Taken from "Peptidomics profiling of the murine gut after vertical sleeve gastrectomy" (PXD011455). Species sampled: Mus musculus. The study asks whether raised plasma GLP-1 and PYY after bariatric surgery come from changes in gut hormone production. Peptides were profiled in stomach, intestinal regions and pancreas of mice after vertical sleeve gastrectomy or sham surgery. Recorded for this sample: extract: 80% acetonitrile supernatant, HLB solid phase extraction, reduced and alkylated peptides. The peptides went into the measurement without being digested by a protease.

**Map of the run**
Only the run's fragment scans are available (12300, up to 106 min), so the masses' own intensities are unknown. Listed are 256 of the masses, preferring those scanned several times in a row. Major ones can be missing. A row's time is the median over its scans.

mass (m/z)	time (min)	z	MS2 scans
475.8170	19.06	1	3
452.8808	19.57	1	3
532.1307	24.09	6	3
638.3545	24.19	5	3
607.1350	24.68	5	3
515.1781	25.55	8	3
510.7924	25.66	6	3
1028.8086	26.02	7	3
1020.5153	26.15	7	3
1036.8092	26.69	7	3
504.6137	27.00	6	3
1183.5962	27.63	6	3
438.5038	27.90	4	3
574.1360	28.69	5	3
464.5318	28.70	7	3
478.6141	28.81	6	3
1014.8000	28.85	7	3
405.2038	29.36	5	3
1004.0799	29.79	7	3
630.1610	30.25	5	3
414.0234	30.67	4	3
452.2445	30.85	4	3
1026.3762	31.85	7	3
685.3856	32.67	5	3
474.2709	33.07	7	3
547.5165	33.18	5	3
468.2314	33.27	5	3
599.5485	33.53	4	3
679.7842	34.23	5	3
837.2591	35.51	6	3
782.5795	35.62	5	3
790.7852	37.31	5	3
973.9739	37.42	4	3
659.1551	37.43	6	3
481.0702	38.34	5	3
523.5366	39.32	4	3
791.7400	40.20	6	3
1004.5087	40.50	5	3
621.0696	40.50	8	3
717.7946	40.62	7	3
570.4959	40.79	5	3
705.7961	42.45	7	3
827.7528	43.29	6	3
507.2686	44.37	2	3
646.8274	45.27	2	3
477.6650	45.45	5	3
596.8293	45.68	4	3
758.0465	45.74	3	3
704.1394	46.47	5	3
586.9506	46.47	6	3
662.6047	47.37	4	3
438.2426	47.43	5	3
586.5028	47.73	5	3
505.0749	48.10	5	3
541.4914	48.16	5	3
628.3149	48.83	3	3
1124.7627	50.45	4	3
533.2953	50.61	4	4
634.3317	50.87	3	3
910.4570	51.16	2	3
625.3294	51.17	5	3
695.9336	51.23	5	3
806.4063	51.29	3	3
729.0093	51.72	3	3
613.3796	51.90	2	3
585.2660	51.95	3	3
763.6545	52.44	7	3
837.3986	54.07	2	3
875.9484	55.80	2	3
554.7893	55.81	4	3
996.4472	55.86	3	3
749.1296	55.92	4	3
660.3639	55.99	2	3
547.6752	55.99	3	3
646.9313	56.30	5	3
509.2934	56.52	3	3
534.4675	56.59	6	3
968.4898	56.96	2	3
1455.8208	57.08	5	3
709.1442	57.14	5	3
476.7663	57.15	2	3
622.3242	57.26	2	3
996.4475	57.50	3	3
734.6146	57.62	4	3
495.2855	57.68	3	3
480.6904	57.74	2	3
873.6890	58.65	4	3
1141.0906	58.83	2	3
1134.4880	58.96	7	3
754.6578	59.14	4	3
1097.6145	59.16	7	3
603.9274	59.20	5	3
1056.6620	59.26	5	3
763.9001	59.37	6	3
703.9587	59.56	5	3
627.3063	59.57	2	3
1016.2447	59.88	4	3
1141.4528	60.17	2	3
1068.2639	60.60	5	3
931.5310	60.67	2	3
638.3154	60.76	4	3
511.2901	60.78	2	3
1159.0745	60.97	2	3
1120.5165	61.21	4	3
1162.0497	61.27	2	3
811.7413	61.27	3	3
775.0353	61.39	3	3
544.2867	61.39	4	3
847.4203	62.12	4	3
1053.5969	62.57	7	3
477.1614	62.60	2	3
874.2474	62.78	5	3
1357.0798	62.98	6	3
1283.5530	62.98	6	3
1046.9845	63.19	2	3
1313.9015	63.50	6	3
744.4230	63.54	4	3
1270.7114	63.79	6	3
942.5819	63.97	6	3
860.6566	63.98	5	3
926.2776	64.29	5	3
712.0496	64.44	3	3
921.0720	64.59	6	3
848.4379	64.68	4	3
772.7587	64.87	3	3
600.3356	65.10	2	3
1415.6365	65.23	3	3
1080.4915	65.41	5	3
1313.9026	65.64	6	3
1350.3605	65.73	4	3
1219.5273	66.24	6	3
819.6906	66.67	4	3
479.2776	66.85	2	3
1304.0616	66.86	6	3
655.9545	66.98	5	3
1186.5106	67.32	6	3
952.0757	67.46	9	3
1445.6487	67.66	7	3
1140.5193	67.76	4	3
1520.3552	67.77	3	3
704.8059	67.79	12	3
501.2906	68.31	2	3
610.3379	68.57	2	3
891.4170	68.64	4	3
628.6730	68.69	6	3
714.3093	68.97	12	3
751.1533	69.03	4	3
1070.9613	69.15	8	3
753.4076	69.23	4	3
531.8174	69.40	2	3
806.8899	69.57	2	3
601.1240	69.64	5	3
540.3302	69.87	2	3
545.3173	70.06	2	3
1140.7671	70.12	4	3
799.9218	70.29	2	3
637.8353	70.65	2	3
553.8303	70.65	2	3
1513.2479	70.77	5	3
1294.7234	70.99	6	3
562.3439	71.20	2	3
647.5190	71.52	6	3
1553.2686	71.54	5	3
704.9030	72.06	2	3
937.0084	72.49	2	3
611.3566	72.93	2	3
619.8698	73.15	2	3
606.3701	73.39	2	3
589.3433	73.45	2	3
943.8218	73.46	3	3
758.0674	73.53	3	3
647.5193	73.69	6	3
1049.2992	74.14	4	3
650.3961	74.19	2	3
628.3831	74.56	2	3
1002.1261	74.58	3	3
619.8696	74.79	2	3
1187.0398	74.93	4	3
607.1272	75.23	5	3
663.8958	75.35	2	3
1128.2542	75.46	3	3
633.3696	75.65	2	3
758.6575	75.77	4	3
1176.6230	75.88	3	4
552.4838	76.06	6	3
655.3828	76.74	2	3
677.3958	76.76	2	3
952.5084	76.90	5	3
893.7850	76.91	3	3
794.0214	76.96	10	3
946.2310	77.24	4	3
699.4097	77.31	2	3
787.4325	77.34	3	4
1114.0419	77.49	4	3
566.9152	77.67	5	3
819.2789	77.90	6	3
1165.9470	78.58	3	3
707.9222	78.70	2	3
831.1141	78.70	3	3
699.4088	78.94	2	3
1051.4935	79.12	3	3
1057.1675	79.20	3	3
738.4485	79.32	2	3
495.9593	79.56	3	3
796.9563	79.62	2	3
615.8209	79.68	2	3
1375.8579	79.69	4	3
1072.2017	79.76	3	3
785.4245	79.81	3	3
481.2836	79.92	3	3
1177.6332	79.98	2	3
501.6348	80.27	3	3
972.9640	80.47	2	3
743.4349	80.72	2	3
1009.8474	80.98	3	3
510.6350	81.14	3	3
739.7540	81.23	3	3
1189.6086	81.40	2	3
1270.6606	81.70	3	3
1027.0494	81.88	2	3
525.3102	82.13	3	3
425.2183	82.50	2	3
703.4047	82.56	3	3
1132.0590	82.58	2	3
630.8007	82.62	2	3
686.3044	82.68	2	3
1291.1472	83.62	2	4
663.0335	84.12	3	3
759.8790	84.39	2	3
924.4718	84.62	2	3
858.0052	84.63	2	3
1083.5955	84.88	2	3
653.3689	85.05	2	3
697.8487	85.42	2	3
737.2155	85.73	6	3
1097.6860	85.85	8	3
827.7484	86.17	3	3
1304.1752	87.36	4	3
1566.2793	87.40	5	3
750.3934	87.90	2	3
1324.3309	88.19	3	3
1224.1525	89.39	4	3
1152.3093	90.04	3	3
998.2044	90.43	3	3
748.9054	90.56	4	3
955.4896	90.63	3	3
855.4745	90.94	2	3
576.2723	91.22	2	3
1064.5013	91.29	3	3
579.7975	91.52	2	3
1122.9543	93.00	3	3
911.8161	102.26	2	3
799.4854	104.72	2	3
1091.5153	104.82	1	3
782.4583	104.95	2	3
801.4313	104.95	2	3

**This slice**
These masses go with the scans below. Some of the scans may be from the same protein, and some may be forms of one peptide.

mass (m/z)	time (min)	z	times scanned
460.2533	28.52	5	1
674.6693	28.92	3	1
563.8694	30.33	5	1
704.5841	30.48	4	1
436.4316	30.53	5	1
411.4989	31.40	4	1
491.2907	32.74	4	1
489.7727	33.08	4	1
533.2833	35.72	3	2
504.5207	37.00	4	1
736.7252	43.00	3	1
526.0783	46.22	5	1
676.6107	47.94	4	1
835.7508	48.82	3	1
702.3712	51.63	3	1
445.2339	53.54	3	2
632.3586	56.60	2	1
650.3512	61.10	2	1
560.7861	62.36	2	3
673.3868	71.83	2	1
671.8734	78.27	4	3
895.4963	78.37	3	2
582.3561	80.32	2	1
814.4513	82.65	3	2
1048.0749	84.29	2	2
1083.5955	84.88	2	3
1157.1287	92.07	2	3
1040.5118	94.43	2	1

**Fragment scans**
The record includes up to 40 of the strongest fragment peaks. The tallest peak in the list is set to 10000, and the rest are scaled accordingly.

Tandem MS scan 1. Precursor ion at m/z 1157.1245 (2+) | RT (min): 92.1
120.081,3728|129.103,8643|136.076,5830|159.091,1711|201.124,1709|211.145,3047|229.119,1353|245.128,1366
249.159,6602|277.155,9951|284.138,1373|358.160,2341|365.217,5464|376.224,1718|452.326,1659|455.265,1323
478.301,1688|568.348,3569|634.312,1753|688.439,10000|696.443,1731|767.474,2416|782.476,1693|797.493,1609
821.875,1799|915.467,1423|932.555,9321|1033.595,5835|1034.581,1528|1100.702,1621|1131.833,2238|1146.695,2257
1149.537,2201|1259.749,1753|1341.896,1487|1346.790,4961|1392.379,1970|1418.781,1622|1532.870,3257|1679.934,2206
Assigned peaks: y3 at 365.22 | y4 at 478.30 | y6 at 688.44 | y8 at 932.56 | y9 at 1033.60 | y10 at 1146.70 | y12 at 1346.79 | y14 at 1532.87 | y15 at 1679.93 | b2 at 277.16 | b3 at 376.22 | b5 at 634.31 | b10-H2O at 1149.54 | a2 at 249.16 | internal-SL at 201.12 | internal-PL at 211.15 | internal-VE at 229.12 | internal-PF at 245.13 | internal-VEE at 358.16 | internal-PFPL at 455.27 | internal-PFPLL at 568.35 | internal-PFPLLK at 696.44 | imm F at 120.08 | imm Y at 136.08
Candidates, best first:
  LYVEEFDASLLTPFPLLKAF, probability 0.99

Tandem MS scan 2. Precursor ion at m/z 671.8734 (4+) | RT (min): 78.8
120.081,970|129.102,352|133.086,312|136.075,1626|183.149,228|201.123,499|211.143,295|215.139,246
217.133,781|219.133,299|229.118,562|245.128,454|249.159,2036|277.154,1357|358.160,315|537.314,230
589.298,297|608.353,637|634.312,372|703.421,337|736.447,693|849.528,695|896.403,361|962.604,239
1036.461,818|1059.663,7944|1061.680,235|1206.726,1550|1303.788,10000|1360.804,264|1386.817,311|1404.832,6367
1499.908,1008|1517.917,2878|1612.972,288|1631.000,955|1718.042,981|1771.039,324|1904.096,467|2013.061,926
Compared with scan 1, the neutral mass is about 371.23 Da heavier. The peaks in common include that scan's b2 and b5. Shifted by that mass: that scan's y3 to 736.45 (y6 here), y4 to 849.53 (y7 here), y6 to 1059.66 (y9 here), y8 to 1303.79 (y11 here), y9 to 1404.83 (y12 here).
Assigned peaks: y4 at 537.31 | y5 at 608.35 | y6 at 736.45 | y7 at 849.53 | y8 at 962.60 | y9 at 1059.66 | y10 at 1206.73 | y11 at 1303.79 | y12 at 1404.83 | y13 at 1517.92 | y14 at 1631.00 | y15 at 1718.04 | y17 at 1904.10 | b2 at 277.15 | b5 at 634.31 | b7 at 896.40 | y12-H2O at 1386.82 | y13-H2O at 1499.91 | b9-H2O at 1036.46 | a2 at 249.16 | internal-PL-CO at 183.15 | internal-SL at 201.12 | internal-PL at 211.14 | internal-LT at 215.14 | internal-PF-CO at 217.13 | internal-VE at 229.12 | internal-PF at 245.13 | internal-VEE at 358.16 | imm F at 120.08 | imm Y at 136.08
Candidates, best first:
  LYVEEFDASLLTPFPLLKAFKSR, probability 0.99

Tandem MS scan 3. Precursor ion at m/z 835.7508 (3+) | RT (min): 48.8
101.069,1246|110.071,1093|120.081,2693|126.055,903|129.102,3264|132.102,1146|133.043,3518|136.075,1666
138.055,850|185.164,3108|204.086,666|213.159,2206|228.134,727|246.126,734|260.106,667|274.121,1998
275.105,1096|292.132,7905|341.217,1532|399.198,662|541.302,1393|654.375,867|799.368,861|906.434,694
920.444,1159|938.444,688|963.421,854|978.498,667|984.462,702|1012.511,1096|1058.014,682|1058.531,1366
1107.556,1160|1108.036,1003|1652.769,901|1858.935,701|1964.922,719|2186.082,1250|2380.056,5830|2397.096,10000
Assigned peaks: y1 at 132.10 | y2 at 292.13 | y17 at 1964.92 | b2 at 213.16 | b3 at 341.22 | b5 at 541.30 | b6 at 654.38 | b19++ at 1058.01 | b20++ at 1107.56 | y2-H2O at 274.12 | a2 at 185.16 | imm Q at 101.07 | imm C(cam) at 133.04
Candidates, best first:
  IVQAEIGQKDSDSKLVENC(+57.02)VC(+57.02)L, probability 0.90

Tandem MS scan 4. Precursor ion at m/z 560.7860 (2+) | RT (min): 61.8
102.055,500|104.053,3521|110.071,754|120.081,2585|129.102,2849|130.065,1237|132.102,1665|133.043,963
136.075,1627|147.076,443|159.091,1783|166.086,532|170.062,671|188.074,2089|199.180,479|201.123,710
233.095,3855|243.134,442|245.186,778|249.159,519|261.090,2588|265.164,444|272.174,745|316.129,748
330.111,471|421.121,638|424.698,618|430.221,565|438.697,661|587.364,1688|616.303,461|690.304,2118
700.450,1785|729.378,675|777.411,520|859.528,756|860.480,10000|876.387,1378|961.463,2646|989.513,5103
Assigned peaks: y1 at 132.10 | y2 at 245.19 | y4 at 587.36 | y5 at 700.45 | y6 at 860.48 | y7 at 989.51 | b2 at 261.09 | b3 at 421.12 | b5 at 690.30 | b6 at 876.39 | b6++ at 438.70 | a2 at 233.10 | internal-C(+57.02)IR at 430.22 | internal-C(+57.02)IRW at 616.30 | imm E at 102.06 | imm M at 104.05 | imm C(cam) at 133.04 | imm W at 159.09
Candidates, best first:
  MEC(+57.02)IRWLL, probability 0.98

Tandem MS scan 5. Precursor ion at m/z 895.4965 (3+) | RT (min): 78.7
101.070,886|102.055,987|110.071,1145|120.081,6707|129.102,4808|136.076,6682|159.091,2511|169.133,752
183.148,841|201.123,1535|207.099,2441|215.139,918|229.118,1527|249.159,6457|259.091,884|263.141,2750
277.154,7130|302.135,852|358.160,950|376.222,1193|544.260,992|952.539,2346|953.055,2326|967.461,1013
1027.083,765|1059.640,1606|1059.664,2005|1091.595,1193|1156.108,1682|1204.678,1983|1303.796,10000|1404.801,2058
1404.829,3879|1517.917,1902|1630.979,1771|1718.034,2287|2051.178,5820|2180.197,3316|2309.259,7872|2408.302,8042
The same neutral mass as scan 2, at another charge and at about the same time. The peaks in common include scan 2's b2, y9, y11, y12, y13, y14 and y15.
Assigned peaks: y9 at 1059.66 | y11 at 1303.80 | y12 at 1404.83 | y13 at 1517.92 | y14 at 1630.98 | y15 at 1718.03 | y17++ at 952.54 | y18 at 2051.18 | y19 at 2180.20 | y20 at 2309.26 | y21 at 2408.30 | y21++ at 1204.68 | b2 at 277.15 | b3 at 376.22 | a2 at 249.16 | internal-SL at 201.12 | internal-LT at 215.14 | internal-VE at 229.12 | internal-EE at 259.09 | internal-VEE at 358.16 | imm E at 102.06 | imm F at 120.08 | imm Y at 136.08
Candidates, best first:
  LYVEEFDASLLTPFPLLKAFKSR, probability 0.99

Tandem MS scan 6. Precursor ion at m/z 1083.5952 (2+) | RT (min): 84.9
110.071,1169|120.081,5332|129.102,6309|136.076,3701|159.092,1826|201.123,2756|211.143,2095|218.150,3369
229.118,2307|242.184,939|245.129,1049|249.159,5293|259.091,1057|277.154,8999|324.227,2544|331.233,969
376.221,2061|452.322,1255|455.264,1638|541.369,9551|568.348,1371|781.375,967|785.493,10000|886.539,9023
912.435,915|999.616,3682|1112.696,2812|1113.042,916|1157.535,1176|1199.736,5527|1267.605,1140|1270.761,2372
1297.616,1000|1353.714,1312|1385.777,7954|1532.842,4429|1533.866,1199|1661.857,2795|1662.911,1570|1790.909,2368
Relative to scan 1, this peptide measures about 147.06 Da lighter. The peaks in common include scan 1's b2 and b3. Shifted by that mass: that scan's y4 to 331.23 (y3 here), y6 to 541.37 (y5 here), y8 to 785.49 (y7 here), y9 to 886.54 (y8 here), y10 to 999.62 (y9 here).
Assigned peaks: y2 at 218.15 | y3 at 331.23 | y5 at 541.37 | y7 at 785.49 | y8 at 886.54 | y9 at 999.62 | y10 at 1112.70 | y11 at 1199.74 | y12 at 1270.76 | y13 at 1385.78 | y14 at 1532.84 | b2 at 277.15 | b3 at 376.22 | b6 at 781.38 | y2-NH3 at 201.12 | a2 at 249.16 | internal-PL at 211.14 | internal-VE at 229.12 | internal-LK at 242.18 | internal-PF at 245.13 | internal-EE at 259.09 | internal-PLL at 324.23 | internal-PLLK at 452.32 | internal-PFPL at 455.26 | internal-PFPLL at 568.35 | imm F at 120.08 | imm Y at 136.08
Candidates, best first:
  LYVEEFDASLLTPFPLLKA, probability 0.99

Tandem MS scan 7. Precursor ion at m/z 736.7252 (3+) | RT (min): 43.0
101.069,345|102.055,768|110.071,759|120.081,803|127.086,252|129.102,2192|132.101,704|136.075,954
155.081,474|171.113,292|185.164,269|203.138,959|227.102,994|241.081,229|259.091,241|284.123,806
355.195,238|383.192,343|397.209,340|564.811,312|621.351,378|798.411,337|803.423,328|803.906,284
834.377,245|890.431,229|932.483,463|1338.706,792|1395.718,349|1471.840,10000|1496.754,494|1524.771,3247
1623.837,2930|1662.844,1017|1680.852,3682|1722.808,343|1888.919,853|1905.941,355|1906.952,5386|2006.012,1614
Assigned peaks: y1 at 132.10 | y2 at 203.14 | b13 at 1338.71 | b14 at 1395.72 | b15 at 1524.77 | b16 at 1623.84 | b17 at 1680.85 | b19 at 1906.95 | b20 at 2006.01 | b16-H2O++ at 803.42 | b16-NH3++ at 803.91 | b17-H2O at 1662.84 | internal-GP-CO at 127.09 | internal-GP at 155.08 | internal-VA at 171.11 | internal-PE at 227.10 | internal-GPE at 284.12 | internal-EVGP at 383.19 | internal-PEVA at 397.21 | imm Q at 101.07 | imm E at 102.06
Candidates, best first:
  ALKEARVAQGQGEGEVGPEVAL, probability 0.90

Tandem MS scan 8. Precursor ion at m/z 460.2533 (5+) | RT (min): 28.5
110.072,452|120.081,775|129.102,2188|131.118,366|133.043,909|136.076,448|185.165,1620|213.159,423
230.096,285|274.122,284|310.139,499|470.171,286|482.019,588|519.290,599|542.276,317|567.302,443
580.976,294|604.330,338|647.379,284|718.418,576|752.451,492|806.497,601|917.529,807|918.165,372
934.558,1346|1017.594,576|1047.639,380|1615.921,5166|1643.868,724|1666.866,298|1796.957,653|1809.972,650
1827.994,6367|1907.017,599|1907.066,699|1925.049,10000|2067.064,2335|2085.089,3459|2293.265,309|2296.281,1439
Assigned peaks: y4 at 519.29 | y5 at 647.38 | y6 at 718.42 | y14 at 1615.92 | y16 at 1827.99 | y17 at 1925.05 | y18 at 2085.09 | b2 at 213.16 | b5 at 567.30 | y1-H2O at 129.10 | y16-H2O at 1809.97 | y17-H2O at 1907.07 | y18-H2O at 2067.06 | a2 at 185.17 | internal-LC(+57.02) at 274.12 | internal-PPD at 310.14 | internal-C(+57.02)PPD at 470.17 | imm C(cam) at 133.04
Candidates, best first:
  VLC(+57.02)PPDQREAKTALAKDRTK, probability 0.90

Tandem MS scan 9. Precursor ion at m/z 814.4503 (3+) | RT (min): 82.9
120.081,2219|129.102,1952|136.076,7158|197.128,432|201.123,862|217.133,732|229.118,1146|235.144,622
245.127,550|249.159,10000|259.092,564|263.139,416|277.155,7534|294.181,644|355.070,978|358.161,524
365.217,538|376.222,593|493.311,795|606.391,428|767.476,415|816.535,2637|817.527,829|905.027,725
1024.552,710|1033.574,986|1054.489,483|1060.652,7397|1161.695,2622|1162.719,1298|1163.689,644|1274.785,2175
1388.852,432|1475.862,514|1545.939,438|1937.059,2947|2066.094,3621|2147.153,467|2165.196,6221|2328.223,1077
Against scan 1, the neutral mass is about 128.09 Da heavier. Recurring here: that scan's b2 and b3. Moved by the same mass: that scan's y3 to 493.31 (y4 here), y4 to 606.39 (y5 here), y6 to 816.54 (y7 here), y8 to 1060.65 (y9 here), y9 to 1161.70 (y10 here).
Assigned peaks: y2 at 294.18 | y3 at 365.22 | y4 at 493.31 | y5 at 606.39 | y7 at 816.54 | y9 at 1060.65 | y10 at 1161.70 | y11 at 1274.79 | y14 at 1545.94 | y17 at 1937.06 | y18 at 2066.09 | y18++ at 1033.57 | y19 at 2165.20 | y20 at 2328.22 | b2 at 277.16 | b3 at 376.22 | b9 at 1054.49 | y1-H2O at 129.10 | y18-H2O++ at 1024.55 | y19-H2O at 2147.15 | a2 at 249.16 | internal-SL at 201.12 | internal-PF-CO at 217.13 | internal-VE at 229.12 | internal-YV-CO at 235.14 | internal-PF at 245.13 | internal-EE at 259.09 | internal-YV at 263.14 | internal-VEE at 358.16 | imm F at 120.08 | imm Y at 136.08
Candidates, best first:
  LYVEEFDASLLTPFPLLKAFK, probability 0.99

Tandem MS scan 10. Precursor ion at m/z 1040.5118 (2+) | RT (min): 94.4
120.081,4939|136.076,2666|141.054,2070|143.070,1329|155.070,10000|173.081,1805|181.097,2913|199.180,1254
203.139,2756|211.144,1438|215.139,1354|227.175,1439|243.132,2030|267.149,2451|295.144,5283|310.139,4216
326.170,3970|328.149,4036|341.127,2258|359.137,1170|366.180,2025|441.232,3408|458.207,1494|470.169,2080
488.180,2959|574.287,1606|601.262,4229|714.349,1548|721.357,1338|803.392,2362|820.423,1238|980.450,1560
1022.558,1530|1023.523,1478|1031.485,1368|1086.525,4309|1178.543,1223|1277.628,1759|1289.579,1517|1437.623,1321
Assigned peaks: y2 at 203.14 | y7 at 803.39 | b2 at 295.14 | b3 at 458.21 | b8 at 1031.49 | b9 at 1178.54 | b10 at 1277.63 | a2 at 267.15 | internal-PTE-H2O at 310.14 | internal-PLD at 326.17 | internal-PTE at 328.15 | internal-C(+57.02)PT-H2O at 341.13 | internal-C(+57.02)PT at 359.14 | internal-PTEI at 441.23 | internal-C(+57.02)PTE at 488.18 | internal-PLDFT at 574.29 | internal-PLDFTF at 721.36 | imm F at 120.08 | imm Y at 136.08
Candidates, best first:
  FFYPLDFTFVC(+57.02)PTEIIA, probability 0.90

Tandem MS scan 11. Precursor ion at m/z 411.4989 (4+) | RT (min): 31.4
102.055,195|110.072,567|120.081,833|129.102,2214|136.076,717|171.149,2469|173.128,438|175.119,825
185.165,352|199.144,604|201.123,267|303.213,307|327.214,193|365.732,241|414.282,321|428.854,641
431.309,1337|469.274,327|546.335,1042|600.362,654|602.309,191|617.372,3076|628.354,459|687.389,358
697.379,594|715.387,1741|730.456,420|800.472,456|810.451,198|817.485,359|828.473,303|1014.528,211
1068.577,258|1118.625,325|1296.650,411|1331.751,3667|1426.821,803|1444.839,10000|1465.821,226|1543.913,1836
Assigned peaks: y1 at 175.12 | y2 at 303.21 | y3 at 431.31 | y4 at 546.34 | y5 at 617.37 | y6 at 730.46 | y6++ at 365.73 | y7 at 817.49 | y10 at 1118.63 | y12 at 1331.75 | y13 at 1444.84 | y14 at 1543.91 | b2 at 199.14 | y3-NH3 at 414.28 | y13-H2O at 1426.82 | a2 at 171.15 | internal-SI-CO at 173.13 | internal-SI at 201.12 | internal-LGR at 327.21 | imm F at 120.08
Candidates, best first:
  VVLGRPGFSIADKKR, probability 0.99

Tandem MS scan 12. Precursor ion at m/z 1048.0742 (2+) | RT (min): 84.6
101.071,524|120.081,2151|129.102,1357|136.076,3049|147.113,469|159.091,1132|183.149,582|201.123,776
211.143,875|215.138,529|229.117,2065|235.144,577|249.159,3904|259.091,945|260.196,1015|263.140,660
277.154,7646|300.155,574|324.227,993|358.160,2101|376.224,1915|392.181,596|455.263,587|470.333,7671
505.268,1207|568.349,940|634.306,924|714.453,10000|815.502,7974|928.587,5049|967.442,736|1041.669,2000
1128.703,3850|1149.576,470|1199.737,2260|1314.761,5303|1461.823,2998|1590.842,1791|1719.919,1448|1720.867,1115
Against scan 6, the neutral mass is about 71.04 Da lighter. The peaks in common include that scan's b2 and b3. Shifted by that mass: that scan's y2 to 147.11 (y1 here), y3 to 260.20 (y2 here), y5 to 470.33 (y4 here), y7 to 714.45 (y6 here), y8 to 815.50 (y7 here).
Assigned peaks: y1 at 147.11 | y2 at 260.20 | y4 at 470.33 | y6 at 714.45 | y7 at 815.50 | y8 at 928.59 | y9 at 1041.67 | y10 at 1128.70 | y11 at 1199.74 | y12 at 1314.76 | y13 at 1461.82 | y15 at 1719.92 | b2 at 277.15 | b3 at 376.22 | b4 at 505.27 | b5 at 634.31 | b8 at 967.44 | y1-H2O at 129.10 | a2 at 249.16 | internal-PL-CO at 183.15 | internal-SL at 201.12 | internal-PL at 211.14 | internal-LT at 215.14 | internal-VE at 229.12 | internal-YV-CO at 235.14 | internal-EE at 259.09 | internal-YV at 263.14 | internal-PLL at 324.23 | internal-VEE at 358.16 | internal-YVE at 392.18 | internal-PFPL at 455.26 | internal-PFPLL at 568.35 | imm F at 120.08 | imm Y at 136.08
Candidates, best first:
  LYVEEFDASLLTPFPLLK, probability 0.99

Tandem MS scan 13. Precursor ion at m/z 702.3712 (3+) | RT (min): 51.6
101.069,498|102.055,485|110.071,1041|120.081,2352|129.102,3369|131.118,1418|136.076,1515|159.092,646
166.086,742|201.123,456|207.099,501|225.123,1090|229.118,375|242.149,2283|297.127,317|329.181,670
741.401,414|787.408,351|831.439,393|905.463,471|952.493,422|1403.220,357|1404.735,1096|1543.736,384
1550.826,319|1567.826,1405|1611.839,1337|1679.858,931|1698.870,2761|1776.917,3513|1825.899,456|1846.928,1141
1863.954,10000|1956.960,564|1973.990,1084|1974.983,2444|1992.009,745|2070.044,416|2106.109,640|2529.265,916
Assigned peaks: y1 at 166.09 | y2 at 297.13 | y8 at 952.49 | y13 at 1550.83 | y14 at 1679.86 | y15 at 1776.92 | y16 at 1863.95 | y17 at 1992.01 | b2 at 242.15 | b3 at 329.18 | y14-H2O++ at 831.44 | y16-NH3 at 1846.93 | y17-H2O at 1973.99 | y17-NH3 at 1974.98 | b2-NH3 at 225.12 | internal-DL-CO at 201.12 | internal-DL at 229.12 | imm Q at 101.07 | imm E at 102.06 | imm F at 120.08
Candidates, best first:
  IQSPEDLEKLKKDGNLMF, probability 0.90

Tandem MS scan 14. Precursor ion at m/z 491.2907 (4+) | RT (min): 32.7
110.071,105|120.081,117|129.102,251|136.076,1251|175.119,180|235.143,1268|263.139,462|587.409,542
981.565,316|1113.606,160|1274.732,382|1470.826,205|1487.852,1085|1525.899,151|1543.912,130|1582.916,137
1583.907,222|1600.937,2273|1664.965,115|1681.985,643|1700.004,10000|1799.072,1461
Assigned peaks: y1 at 175.12 | y4 at 587.41 | y11 at 1274.73 | y13 at 1487.85 | y14 at 1600.94 | y15 at 1700.00 | y16 at 1799.07 | b2 at 263.14 | y13-NH3 at 1470.83 | y14-H2O at 1582.92 | y14-NH3 at 1583.91 | y15-H2O at 1681.99 | a2 at 235.14 | precursor++ at 981.57 | imm F at 120.08 | imm Y at 136.08
Candidates, best first:
  YVVLGRPGFSIADKKRR, probability 0.90

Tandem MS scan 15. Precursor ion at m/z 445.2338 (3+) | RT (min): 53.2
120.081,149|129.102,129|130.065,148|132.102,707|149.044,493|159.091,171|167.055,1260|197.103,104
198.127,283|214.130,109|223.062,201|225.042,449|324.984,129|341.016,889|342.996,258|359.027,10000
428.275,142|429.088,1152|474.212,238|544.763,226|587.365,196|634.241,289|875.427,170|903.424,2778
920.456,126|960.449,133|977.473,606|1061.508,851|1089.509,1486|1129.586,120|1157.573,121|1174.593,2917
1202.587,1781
Compared with scan 4, the neutral mass is about 213.12 Da heavier. Recurring here: scan 4's y1 and y4. Shifted by that mass: that scan's b2 to 474.21 (b4 here), b3 to 634.24 (b5 here), b5 to 903.42 (b7 here), b6 to 1089.51 (b8 here).
Assigned peaks: y1 at 132.10 | y4 at 587.37 | b2 at 214.13 | b4 at 474.21 | b5 at 634.24 | b7 at 903.42 | b8 at 1089.51 | b9 at 1202.59 | b2-NH3 at 197.10 | a7 at 875.43 | a8 at 1061.51 | a9 at 1174.59 | imm W at 159.09
Candidates, best first:
  GRMEC(+57.02)IRWLL, probability 0.98

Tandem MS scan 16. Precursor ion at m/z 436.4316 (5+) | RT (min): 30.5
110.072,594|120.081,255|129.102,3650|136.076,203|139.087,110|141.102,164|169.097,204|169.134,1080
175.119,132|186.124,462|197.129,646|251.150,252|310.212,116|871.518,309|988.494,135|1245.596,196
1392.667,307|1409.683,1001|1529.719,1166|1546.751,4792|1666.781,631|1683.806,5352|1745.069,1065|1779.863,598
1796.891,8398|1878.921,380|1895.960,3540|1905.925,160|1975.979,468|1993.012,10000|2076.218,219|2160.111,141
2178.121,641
Assigned peaks: y1 at 175.12 | y11 at 1409.68 | y12 at 1546.75 | y13 at 1683.81 | y14 at 1796.89 | y15 at 1895.96 | y16 at 1993.01 | b2 at 186.12 | y10-NH3 at 1245.60 | y11-NH3 at 1392.67 | y12-NH3 at 1529.72 | y13-NH3 at 1666.78 | y14-NH3 at 1779.86 | y15-NH3 at 1878.92 | y16-NH3 at 1975.98 | y16-NH3++ at 988.49 | b2-NH3 at 169.10 | precursor at 2178.12 | internal-PV-CO at 169.13 | internal-PV at 197.13 | internal-LH at 251.15 | internal-PVL at 310.21 | imm H at 110.07 | imm F at 120.08
Candidates, best first:
  GKPVLHHFNARGRMEC(+57.02)IR, probability 0.90

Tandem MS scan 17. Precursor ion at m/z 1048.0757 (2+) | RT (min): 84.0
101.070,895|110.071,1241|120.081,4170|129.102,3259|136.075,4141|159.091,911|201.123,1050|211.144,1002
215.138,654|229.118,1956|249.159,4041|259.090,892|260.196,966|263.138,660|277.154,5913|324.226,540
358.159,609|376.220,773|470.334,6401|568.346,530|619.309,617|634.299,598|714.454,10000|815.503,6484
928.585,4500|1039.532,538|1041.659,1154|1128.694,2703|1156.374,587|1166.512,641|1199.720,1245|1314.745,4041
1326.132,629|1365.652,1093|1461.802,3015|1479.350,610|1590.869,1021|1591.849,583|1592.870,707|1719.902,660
The same precursor as scan 12. Shared peaks include scan 12's y7, y8, y9, y10, y11, y12, y13 and y15.
Assigned peaks: y2 at 260.20 | y4 at 470.33 | y6 at 714.45 | y7 at 815.50 | y8 at 928.59 | y9 at 1041.66 | y10 at 1128.69 | y11 at 1199.72 | y12 at 1314.75 | y13 at 1461.80 | y14 at 1590.87 | y15 at 1719.90 | b2 at 277.15 | b3 at 376.22 | b5 at 634.30 | y1-H2O at 129.10 | a2 at 249.16 | precursor-NH3++ at 1039.53 | internal-SL at 201.12 | internal-PL at 211.14 | internal-LT at 215.14 | internal-VE at 229.12 | internal-EE at 259.09 | internal-YV at 263.14 | internal-PLL at 324.23 | internal-VEE at 358.16 | internal-PFPLL at 568.35 | imm F at 120.08 | imm Y at 136.08
Candidates, best first:
  LYVEEFDASLLTPFPLLK, probability 0.99

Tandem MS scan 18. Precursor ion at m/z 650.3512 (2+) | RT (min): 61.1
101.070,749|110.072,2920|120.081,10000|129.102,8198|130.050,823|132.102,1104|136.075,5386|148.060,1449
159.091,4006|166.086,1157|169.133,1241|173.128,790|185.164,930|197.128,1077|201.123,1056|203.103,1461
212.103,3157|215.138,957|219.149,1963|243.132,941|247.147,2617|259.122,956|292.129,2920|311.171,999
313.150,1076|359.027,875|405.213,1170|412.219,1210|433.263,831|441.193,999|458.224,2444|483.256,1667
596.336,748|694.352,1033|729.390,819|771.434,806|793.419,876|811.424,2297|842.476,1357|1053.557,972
Assigned peaks: y1 at 148.06 | y4 at 458.22 | b2 at 247.15 | b8 at 771.43 | b9 at 842.48 | b11 at 1053.56 | y1-H2O at 130.05 | y4-NH3 at 441.19 | a2 at 219.15 | internal-PNV at 311.17 | internal-PSGA at 313.15 | internal-PSGAV at 412.22 | internal-PSGAVA at 483.26 | imm F at 120.08
Candidates, best first:
  FVLPSGAVAPNVE, probability 0.90

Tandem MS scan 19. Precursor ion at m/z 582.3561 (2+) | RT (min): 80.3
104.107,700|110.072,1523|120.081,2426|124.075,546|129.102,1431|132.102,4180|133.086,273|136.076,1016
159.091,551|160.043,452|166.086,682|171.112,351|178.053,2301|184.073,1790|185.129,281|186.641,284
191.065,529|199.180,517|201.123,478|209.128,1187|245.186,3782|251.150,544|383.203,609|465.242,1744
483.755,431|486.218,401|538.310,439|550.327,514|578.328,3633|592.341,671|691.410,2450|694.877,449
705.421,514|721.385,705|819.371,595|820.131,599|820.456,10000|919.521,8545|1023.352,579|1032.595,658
Assigned peaks: y1 at 132.10 | y2 at 245.19 | b4 at 465.24 | b5 at 578.33 | b6 at 691.41 | b7 at 820.46 | b8 at 919.52 | b9 at 1032.60 | internal-IH at 251.15 | imm H at 110.07
Candidates, best first:
  VDIHLLEVLL, probability 0.95

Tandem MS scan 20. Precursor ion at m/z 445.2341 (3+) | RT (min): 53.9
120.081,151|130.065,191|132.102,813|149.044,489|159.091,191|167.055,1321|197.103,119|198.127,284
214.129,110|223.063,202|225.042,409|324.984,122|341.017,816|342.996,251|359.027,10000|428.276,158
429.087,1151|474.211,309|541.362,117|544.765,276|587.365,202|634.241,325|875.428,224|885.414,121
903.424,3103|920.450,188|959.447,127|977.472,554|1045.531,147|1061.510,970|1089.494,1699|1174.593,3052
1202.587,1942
Same precursor as scan 15. Recurring here: scan 15's b2, b4, b5, b7, b8, b9, y1 and y4.
Assigned peaks: y1 at 132.10 | y4 at 587.37 | b2 at 214.13 | b4 at 474.21 | b5 at 634.24 | b7 at 903.42 | b8 at 1089.49 | b9 at 1202.59 | b2-NH3 at 197.10 | b7-H2O at 885.41 | a7 at 875.43 | a8 at 1061.51 | a9 at 1174.59 | imm W at 159.09
Candidates, best first:
  GRMEC(+57.02)IRWLL, probability 0.98

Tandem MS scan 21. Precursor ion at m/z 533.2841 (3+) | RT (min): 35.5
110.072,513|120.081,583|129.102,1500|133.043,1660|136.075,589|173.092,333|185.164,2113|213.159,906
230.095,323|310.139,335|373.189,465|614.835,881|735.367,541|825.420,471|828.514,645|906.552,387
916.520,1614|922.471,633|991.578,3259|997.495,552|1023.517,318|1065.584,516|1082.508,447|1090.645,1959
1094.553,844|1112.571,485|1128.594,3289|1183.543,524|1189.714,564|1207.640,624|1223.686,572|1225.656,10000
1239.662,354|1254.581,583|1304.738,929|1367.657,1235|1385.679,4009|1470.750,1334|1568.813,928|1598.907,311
Relative to scan 8, the neutral mass is about 699.40 Da lighter. The peaks in common include scan 8's b2. Moved by the same mass: scan 8's y14 to 916.52 (y8 here), y16 to 1128.59 (y10 here), y17 to 1225.66 (y11 here), y18 to 1385.68 (y12 here).
Assigned peaks: y8 at 916.52 | y10 at 1128.59 | y11 at 1225.66 | y12 at 1385.68 | b2 at 213.16 | b3 at 373.19 | y11-H2O at 1207.64 | y12-H2O at 1367.66 | a2 at 185.16 | internal-TA at 173.09 | internal-PPD at 310.14 | imm C(cam) at 133.04
Candidates, best first:
  VLC(+57.02)PPDQREAKTAL, probability 0.90

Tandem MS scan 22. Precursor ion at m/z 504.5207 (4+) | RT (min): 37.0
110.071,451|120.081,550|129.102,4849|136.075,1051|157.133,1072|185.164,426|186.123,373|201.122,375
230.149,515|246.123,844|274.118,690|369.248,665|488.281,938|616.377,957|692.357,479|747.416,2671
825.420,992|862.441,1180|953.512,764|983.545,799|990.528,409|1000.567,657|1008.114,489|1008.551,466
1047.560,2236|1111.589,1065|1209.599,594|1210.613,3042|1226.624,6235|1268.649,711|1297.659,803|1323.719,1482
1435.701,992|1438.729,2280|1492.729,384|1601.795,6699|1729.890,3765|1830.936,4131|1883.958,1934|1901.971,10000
Assigned peaks: y4 at 488.28 | y5 at 616.38 | y6 at 747.42 | y7 at 862.44 | y8 at 990.53 | y9 at 1047.56 | y10 at 1210.61 | y12 at 1438.73 | y13 at 1601.80 | y14 at 1729.89 | y15 at 1830.94 | y16 at 1901.97 | b6 at 692.36 | b11 at 1268.65 | b16 at 1883.96 | a2 at 157.13 | internal-GK at 186.12 | internal-TK at 230.15 | imm Y at 136.08
Candidates, best first:
  IATKYDLYGKDMKERAL, probability 0.99

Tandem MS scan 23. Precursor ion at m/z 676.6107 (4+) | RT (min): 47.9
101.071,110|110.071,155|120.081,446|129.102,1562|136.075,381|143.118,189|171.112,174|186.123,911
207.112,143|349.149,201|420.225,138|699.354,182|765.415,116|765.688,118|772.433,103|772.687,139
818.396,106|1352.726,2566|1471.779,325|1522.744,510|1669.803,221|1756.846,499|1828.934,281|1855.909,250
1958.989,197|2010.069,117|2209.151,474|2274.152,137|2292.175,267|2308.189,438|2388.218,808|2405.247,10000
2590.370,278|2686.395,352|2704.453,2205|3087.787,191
Assigned peaks: y15 at 1958.99 | y16+++ at 699.35 | y17 at 2209.15 | y18 at 2308.19 | y19 at 2405.25 | y21 at 2590.37 | y11-H2O at 1471.78 | y19-NH3 at 2388.22 | b12-H2O at 1352.73 | internal-GK at 186.12 | imm H at 110.07 | imm F at 120.08
Candidates, best first:
  (+42.01)-AGKPVLHHFNARGRMEC(+57.02)IRWLL, probability 0.90

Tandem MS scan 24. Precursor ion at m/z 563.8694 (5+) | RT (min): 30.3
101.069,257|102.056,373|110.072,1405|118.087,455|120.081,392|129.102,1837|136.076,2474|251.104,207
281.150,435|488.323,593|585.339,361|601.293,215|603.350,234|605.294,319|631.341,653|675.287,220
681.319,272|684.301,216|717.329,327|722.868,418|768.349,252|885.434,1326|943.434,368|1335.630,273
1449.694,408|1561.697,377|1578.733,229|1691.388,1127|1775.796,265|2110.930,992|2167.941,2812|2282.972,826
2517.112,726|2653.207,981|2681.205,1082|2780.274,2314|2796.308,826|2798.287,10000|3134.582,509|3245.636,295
Assigned peaks: y1 at 118.09 | y2 at 281.15 | y7 at 885.43 | y18 at 2110.93 | y19 at 2167.94 | y20 at 2282.97 | b2++ at 129.10 | b13 at 1449.69 | b14 at 1578.73 | b5-NH3 at 631.34 | b14-NH3 at 1561.70 | b16-H2O at 1775.80 | b23-NH3 at 2681.21 | internal-PTKYD at 605.29 | imm Q at 101.07 | imm E at 102.06 | imm H at 110.07 | imm Y at 136.08
Candidates, best first:
  KKIYDGGARTEDDEQSHPTKYDYV, probability 0.90

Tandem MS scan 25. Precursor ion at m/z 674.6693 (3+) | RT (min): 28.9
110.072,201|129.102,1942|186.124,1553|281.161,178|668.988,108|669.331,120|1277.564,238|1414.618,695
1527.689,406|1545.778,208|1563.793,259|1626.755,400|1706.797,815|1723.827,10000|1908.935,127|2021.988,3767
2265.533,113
Compared with scan 23, this peptide measures about 681.43 Da lighter. Moved by the same mass: that scan's y15 to 1277.56 (y10 here), y18 to 1626.76 (y13 here), y19 to 1723.83 (y14 here), y21 to 1908.94 (y16 here).
Assigned peaks: y10 at 1277.56 | y11 at 1414.62 | y12 at 1527.69 | y13 at 1626.76 | y14 at 1723.83 | y16 at 1908.94 | y14-NH3 at 1706.80 | b3-H2O at 281.16 | precursor-NH3+++ at 668.99 | precursor at 2021.99 | internal-GK at 186.12 | imm H at 110.07
Candidates, best first:
  (+42.01)-AGKPVLHHFNARGRMEC(+57.02), probability 0.90

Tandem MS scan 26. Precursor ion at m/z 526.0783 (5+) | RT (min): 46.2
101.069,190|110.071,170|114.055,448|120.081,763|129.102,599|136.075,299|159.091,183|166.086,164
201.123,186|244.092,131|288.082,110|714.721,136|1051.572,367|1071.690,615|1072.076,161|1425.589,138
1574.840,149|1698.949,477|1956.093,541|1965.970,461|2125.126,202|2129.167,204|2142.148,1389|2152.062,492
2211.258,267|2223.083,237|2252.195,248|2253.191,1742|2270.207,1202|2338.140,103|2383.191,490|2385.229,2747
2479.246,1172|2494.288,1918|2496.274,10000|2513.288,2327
Assigned peaks: y13 at 1698.95 | y15 at 1956.09 | y17 at 2142.15 | y17+++ at 714.72 | y18 at 2270.21 | y19 at 2385.23 | y20 at 2513.29 | b1 at 114.06 | y17-NH3 at 2125.13 | y18-H2O at 2252.20 | y18-NH3 at 2253.19 | y20-NH3 at 2496.27 | internal-QD at 244.09 | imm Q at 101.07
Candidates, best first:
  (+42.01)-AQDQGEKENPMRELRIRKLC(+57.02)L, probability 0.90

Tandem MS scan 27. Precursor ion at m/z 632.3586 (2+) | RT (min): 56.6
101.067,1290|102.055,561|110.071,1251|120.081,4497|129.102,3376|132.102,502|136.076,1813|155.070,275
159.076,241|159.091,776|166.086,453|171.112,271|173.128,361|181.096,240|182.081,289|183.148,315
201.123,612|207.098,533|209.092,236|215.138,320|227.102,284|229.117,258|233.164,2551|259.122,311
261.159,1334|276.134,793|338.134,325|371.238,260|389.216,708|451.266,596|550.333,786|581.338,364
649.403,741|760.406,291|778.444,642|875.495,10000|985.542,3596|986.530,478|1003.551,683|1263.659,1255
Assigned peaks: y1 at 182.08 | y3 at 451.27 | y4 at 550.33 | y5 at 649.40 | y6 at 778.44 | y7 at 875.50 | y8 at 1003.55 | b2 at 261.16 | b3 at 389.22 | y8-H2O at 985.54 | y8-NH3 at 986.53 | a2 at 233.16 | internal-EV-CO at 201.12 | internal-PE-H2O at 209.09 | internal-PE at 227.10 | internal-EV at 229.12 | internal-FQ at 276.13 | internal-PEVVR at 581.34 | imm E at 102.06 | imm F at 120.08 | imm Y at 136.08
Candidates, best first:
  LFQPEVVRIY, probability 0.99

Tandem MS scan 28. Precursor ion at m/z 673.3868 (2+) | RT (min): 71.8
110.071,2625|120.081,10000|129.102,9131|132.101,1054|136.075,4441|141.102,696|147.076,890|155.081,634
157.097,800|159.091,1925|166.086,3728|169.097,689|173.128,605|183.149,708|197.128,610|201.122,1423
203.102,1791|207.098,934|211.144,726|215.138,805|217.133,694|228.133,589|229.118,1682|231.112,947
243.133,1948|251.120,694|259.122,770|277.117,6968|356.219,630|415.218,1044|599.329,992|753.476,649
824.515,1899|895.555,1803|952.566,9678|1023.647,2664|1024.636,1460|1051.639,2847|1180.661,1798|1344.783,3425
Assigned peaks: y1 at 166.09 | b6 at 753.48 | b7 at 824.52 | b8 at 895.56 | b9 at 952.57 | b10 at 1051.64 | b11 at 1180.66 | y2-H2O at 277.12 | a10 at 1023.65 | internal-GV-CO at 129.10 | internal-GV at 157.10 | internal-VE-CO at 201.12 | internal-AGV at 228.13 | internal-VE at 229.12 | imm F at 120.08 | imm W at 159.09
Candidates, best first:
  IRWLLAAAGVEF, probability 0.99

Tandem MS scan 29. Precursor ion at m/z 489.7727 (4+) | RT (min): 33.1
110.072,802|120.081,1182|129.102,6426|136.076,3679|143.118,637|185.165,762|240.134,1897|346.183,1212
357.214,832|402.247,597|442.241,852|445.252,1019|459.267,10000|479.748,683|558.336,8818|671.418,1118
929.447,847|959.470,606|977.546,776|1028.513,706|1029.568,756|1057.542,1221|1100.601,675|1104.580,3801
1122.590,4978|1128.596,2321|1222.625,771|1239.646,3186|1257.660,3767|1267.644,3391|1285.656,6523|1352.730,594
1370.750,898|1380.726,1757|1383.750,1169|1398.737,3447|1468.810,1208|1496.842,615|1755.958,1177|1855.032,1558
Assigned peaks: y3 at 402.25 | y4 at 459.27 | y5 at 558.34 | y6 at 671.42 | b3 at 357.21 | b10 at 1122.59 | b11 at 1285.66 | b12 at 1398.74 | y4-NH3 at 442.24 | b2-H2O at 240.13 | b10-H2O at 1104.58 | b11-H2O at 1267.64 | b12-H2O at 1380.73 | a11 at 1257.66 | a12 at 1370.75 | imm H at 110.07 | imm Y at 136.08
Candidates, best first:
  EKVLKSHGQDYLVGNRL, probability 0.90

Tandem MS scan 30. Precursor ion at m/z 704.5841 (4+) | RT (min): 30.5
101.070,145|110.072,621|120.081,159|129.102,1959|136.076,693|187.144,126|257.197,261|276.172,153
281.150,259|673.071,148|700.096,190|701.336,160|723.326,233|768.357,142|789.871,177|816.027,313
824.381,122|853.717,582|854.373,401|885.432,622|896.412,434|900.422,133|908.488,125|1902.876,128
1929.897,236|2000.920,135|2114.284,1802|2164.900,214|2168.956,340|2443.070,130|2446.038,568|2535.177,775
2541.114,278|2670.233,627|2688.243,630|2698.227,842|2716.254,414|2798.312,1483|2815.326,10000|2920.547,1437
The same neutral mass as scan 24, at another charge and at about the same time. Shared peaks include that scan's b2++, y2 and y7.
Assigned peaks: y2 at 281.15 | y7 at 885.43 | y19+++ at 723.33 | y21 at 2446.04 | y21+++ at 816.03 | y22+++ at 853.72 | y23+++ at 896.41 | b2 at 257.20 | b2++ at 129.10 | b14++ at 789.87 | b22 at 2535.18 | b23 at 2698.23 | y14-H2O++ at 854.37 | y22-H2O at 2541.11 | y23-NH3 at 2670.23 | precursor at 2815.33 | internal-PTKYDY at 768.36 | imm Q at 101.07 | imm H at 110.07 | imm Y at 136.08
Candidates, best first:
  KKIYDGGARTEDDEQSHPTKYDYV, probability 0.90

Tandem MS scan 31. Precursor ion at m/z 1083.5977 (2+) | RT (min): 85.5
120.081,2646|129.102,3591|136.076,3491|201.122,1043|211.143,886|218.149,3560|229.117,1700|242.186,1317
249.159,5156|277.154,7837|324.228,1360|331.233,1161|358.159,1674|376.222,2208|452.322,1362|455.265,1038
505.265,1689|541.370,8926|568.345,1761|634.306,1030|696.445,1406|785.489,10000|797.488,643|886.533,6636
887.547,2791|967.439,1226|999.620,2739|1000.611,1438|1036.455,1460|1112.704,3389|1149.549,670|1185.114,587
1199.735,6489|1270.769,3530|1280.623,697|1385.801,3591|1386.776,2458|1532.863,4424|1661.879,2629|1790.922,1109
Same precursor as scan 6. Recurring here: that scan's y7, y8, y9, y10, y11, y12, y13 and y14.
Assigned peaks: y2 at 218.15 | y3 at 331.23 | y5 at 541.37 | y7 at 785.49 | y8 at 886.53 | y9 at 999.62 | y10 at 1112.70 | y11 at 1199.74 | y12 at 1270.77 | y13 at 1385.80 | y14 at 1532.86 | b2 at 277.15 | b3 at 376.22 | b4 at 505.27 | b5 at 634.31 | b8 at 967.44 | b11 at 1280.62 | y2-NH3 at 201.12 | b9-H2O at 1036.46 | b10-H2O at 1149.55 | a2 at 249.16 | internal-PL at 211.14 | internal-VE at 229.12 | internal-LK at 242.19 | internal-PLL at 324.23 | internal-VEE at 358.16 | internal-PLLK at 452.32 | internal-PFPL at 455.27 | internal-PFPLL at 568.35 | internal-PFPLLK at 696.45 | imm F at 120.08 | imm Y at 136.08
Candidates, best first:
  LYVEEFDASLLTPFPLLKA, probability 0.90

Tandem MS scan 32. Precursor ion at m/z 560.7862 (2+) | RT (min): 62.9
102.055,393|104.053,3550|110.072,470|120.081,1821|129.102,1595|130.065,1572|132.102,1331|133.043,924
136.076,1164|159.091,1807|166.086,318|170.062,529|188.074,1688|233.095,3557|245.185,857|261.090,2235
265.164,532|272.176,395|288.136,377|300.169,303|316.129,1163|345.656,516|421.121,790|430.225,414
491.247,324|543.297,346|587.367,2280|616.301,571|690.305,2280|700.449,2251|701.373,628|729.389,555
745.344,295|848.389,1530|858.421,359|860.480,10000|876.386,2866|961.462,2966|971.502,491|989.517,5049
Same precursor as scan 4. The peaks in common include scan 4's b5, b6, y1, y2, y4, y5, y6 and y7.
Assigned peaks: y1 at 132.10 | y2 at 245.19 | y4 at 587.37 | y5 at 700.45 | y6 at 860.48 | y7 at 989.52 | b2 at 261.09 | b3 at 421.12 | b5 at 690.31 | b5++ at 345.66 | b6 at 876.39 | a2 at 233.10 | a6 at 848.39 | internal-WL-CO at 272.18 | internal-WL at 300.17 | internal-C(+57.02)IR at 430.23 | internal-C(+57.02)IRW at 616.30 | imm E at 102.06 | imm M at 104.05 | imm C(cam) at 133.04 | imm W at 159.09
Candidates, best first:
  MEC(+57.02)IRWLL, probability 0.98

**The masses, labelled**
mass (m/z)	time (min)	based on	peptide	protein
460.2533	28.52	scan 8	VLC(+57.02)PPDQREAKTALAKDRTK	Gsta1 (or a close relative)
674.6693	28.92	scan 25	(+42.01)-AGKPVLHHFNARGRMEC(+57.02)	a variant or close relative of Gsta1
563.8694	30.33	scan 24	KKIYDGGARTEDDEQSHPTKYDYV	Cldn18
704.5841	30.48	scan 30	KKIYDGGARTEDDEQSHPTKYDYV	Cldn18
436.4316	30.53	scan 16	GKPVLHHFNARGRMEC(+57.02)IR	a variant or close relative of Gsta1
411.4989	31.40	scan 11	VVLGRPGFSIADKKR	Rpl11
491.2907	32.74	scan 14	YVVLGRPGFSIADKKRR	Rpl11
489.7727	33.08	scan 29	EKVLKSHGQDYLVGNRL	Gsta1 (or a close relative)
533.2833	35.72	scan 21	VLC(+57.02)PPDQREAKTAL	Gsta1 (or a close relative)
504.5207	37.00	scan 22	IATKYDLYGKDMKERAL	Gsta1 (or a close relative)
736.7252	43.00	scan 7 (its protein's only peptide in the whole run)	ALKEARVAQGQGEGEVGPEVAL	Ndufb7 (rests on one peptide)
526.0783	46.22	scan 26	(+42.01)-AQDQGEKENPMRELRIRKLC(+57.02)L	Rpl11
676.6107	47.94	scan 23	(+42.01)-AGKPVLHHFNARGRMEC(+57.02)IRWLL	a variant or close relative of Gsta1
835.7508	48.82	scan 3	IVQAEIGQKDSDSKLVENC(+57.02)VC(+57.02)L	Ctnnd1
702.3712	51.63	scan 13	IQSPEDLEKLKKDGNLMF	Gsta1 (or a close relative)
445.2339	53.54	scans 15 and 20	GRMEC(+57.02)IRWLL	Gsta1 (or a close relative)
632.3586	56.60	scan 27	LFQPEVVRIY	Ctnnd1
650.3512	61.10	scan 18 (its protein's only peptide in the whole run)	FVLPSGAVAPNVE	Fcgbp (rests on one peptide)
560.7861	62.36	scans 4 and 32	MEC(+57.02)IRWLL	Gsta1 (or a close relative)
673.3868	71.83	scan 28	IRWLLAAAGVEF	Gsta1 (or a close relative)
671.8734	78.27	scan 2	LYVEEFDASLLTPFPLLKAFKSR	Gsta1
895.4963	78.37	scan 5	LYVEEFDASLLTPFPLLKAFKSR	Gsta1
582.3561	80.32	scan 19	VDIHLLEVLL	Gsta1
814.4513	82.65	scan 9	LYVEEFDASLLTPFPLLKAFK	Gsta1
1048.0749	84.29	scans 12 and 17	LYVEEFDASLLTPFPLLK	Gsta1
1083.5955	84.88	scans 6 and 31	LYVEEFDASLLTPFPLLKA	Gsta1
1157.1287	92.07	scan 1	LYVEEFDASLLTPFPLLKAF	Gsta1
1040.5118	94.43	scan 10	FFYPLDFTFVC(+57.02)PTEIIA	Prdx1 (or a close relative)

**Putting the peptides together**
- Scans 1, 2, 4, 5, 6, 8, 9, 12, 13, 15, 16, 17, 19, 20, 21, 22, 23, 25, 28, 29, 31 and 32: 17 peptides of Glutathione S-transferase A1 (Gsta1, P13745) or of its close relatives.
- Scans 3 and 27: 2 peptides of Catenin delta-1 (Ctnnd1, P30999). These scans cover residues 561-582 and 659-668 of its 938 residues.
- Scans 11, 14 and 26: 3 peptides of Large ribosomal subunit protein uL5 (Rpl11, Q9CXW4). These scans cover residues 2-22 and 131-147 of its 178 residues.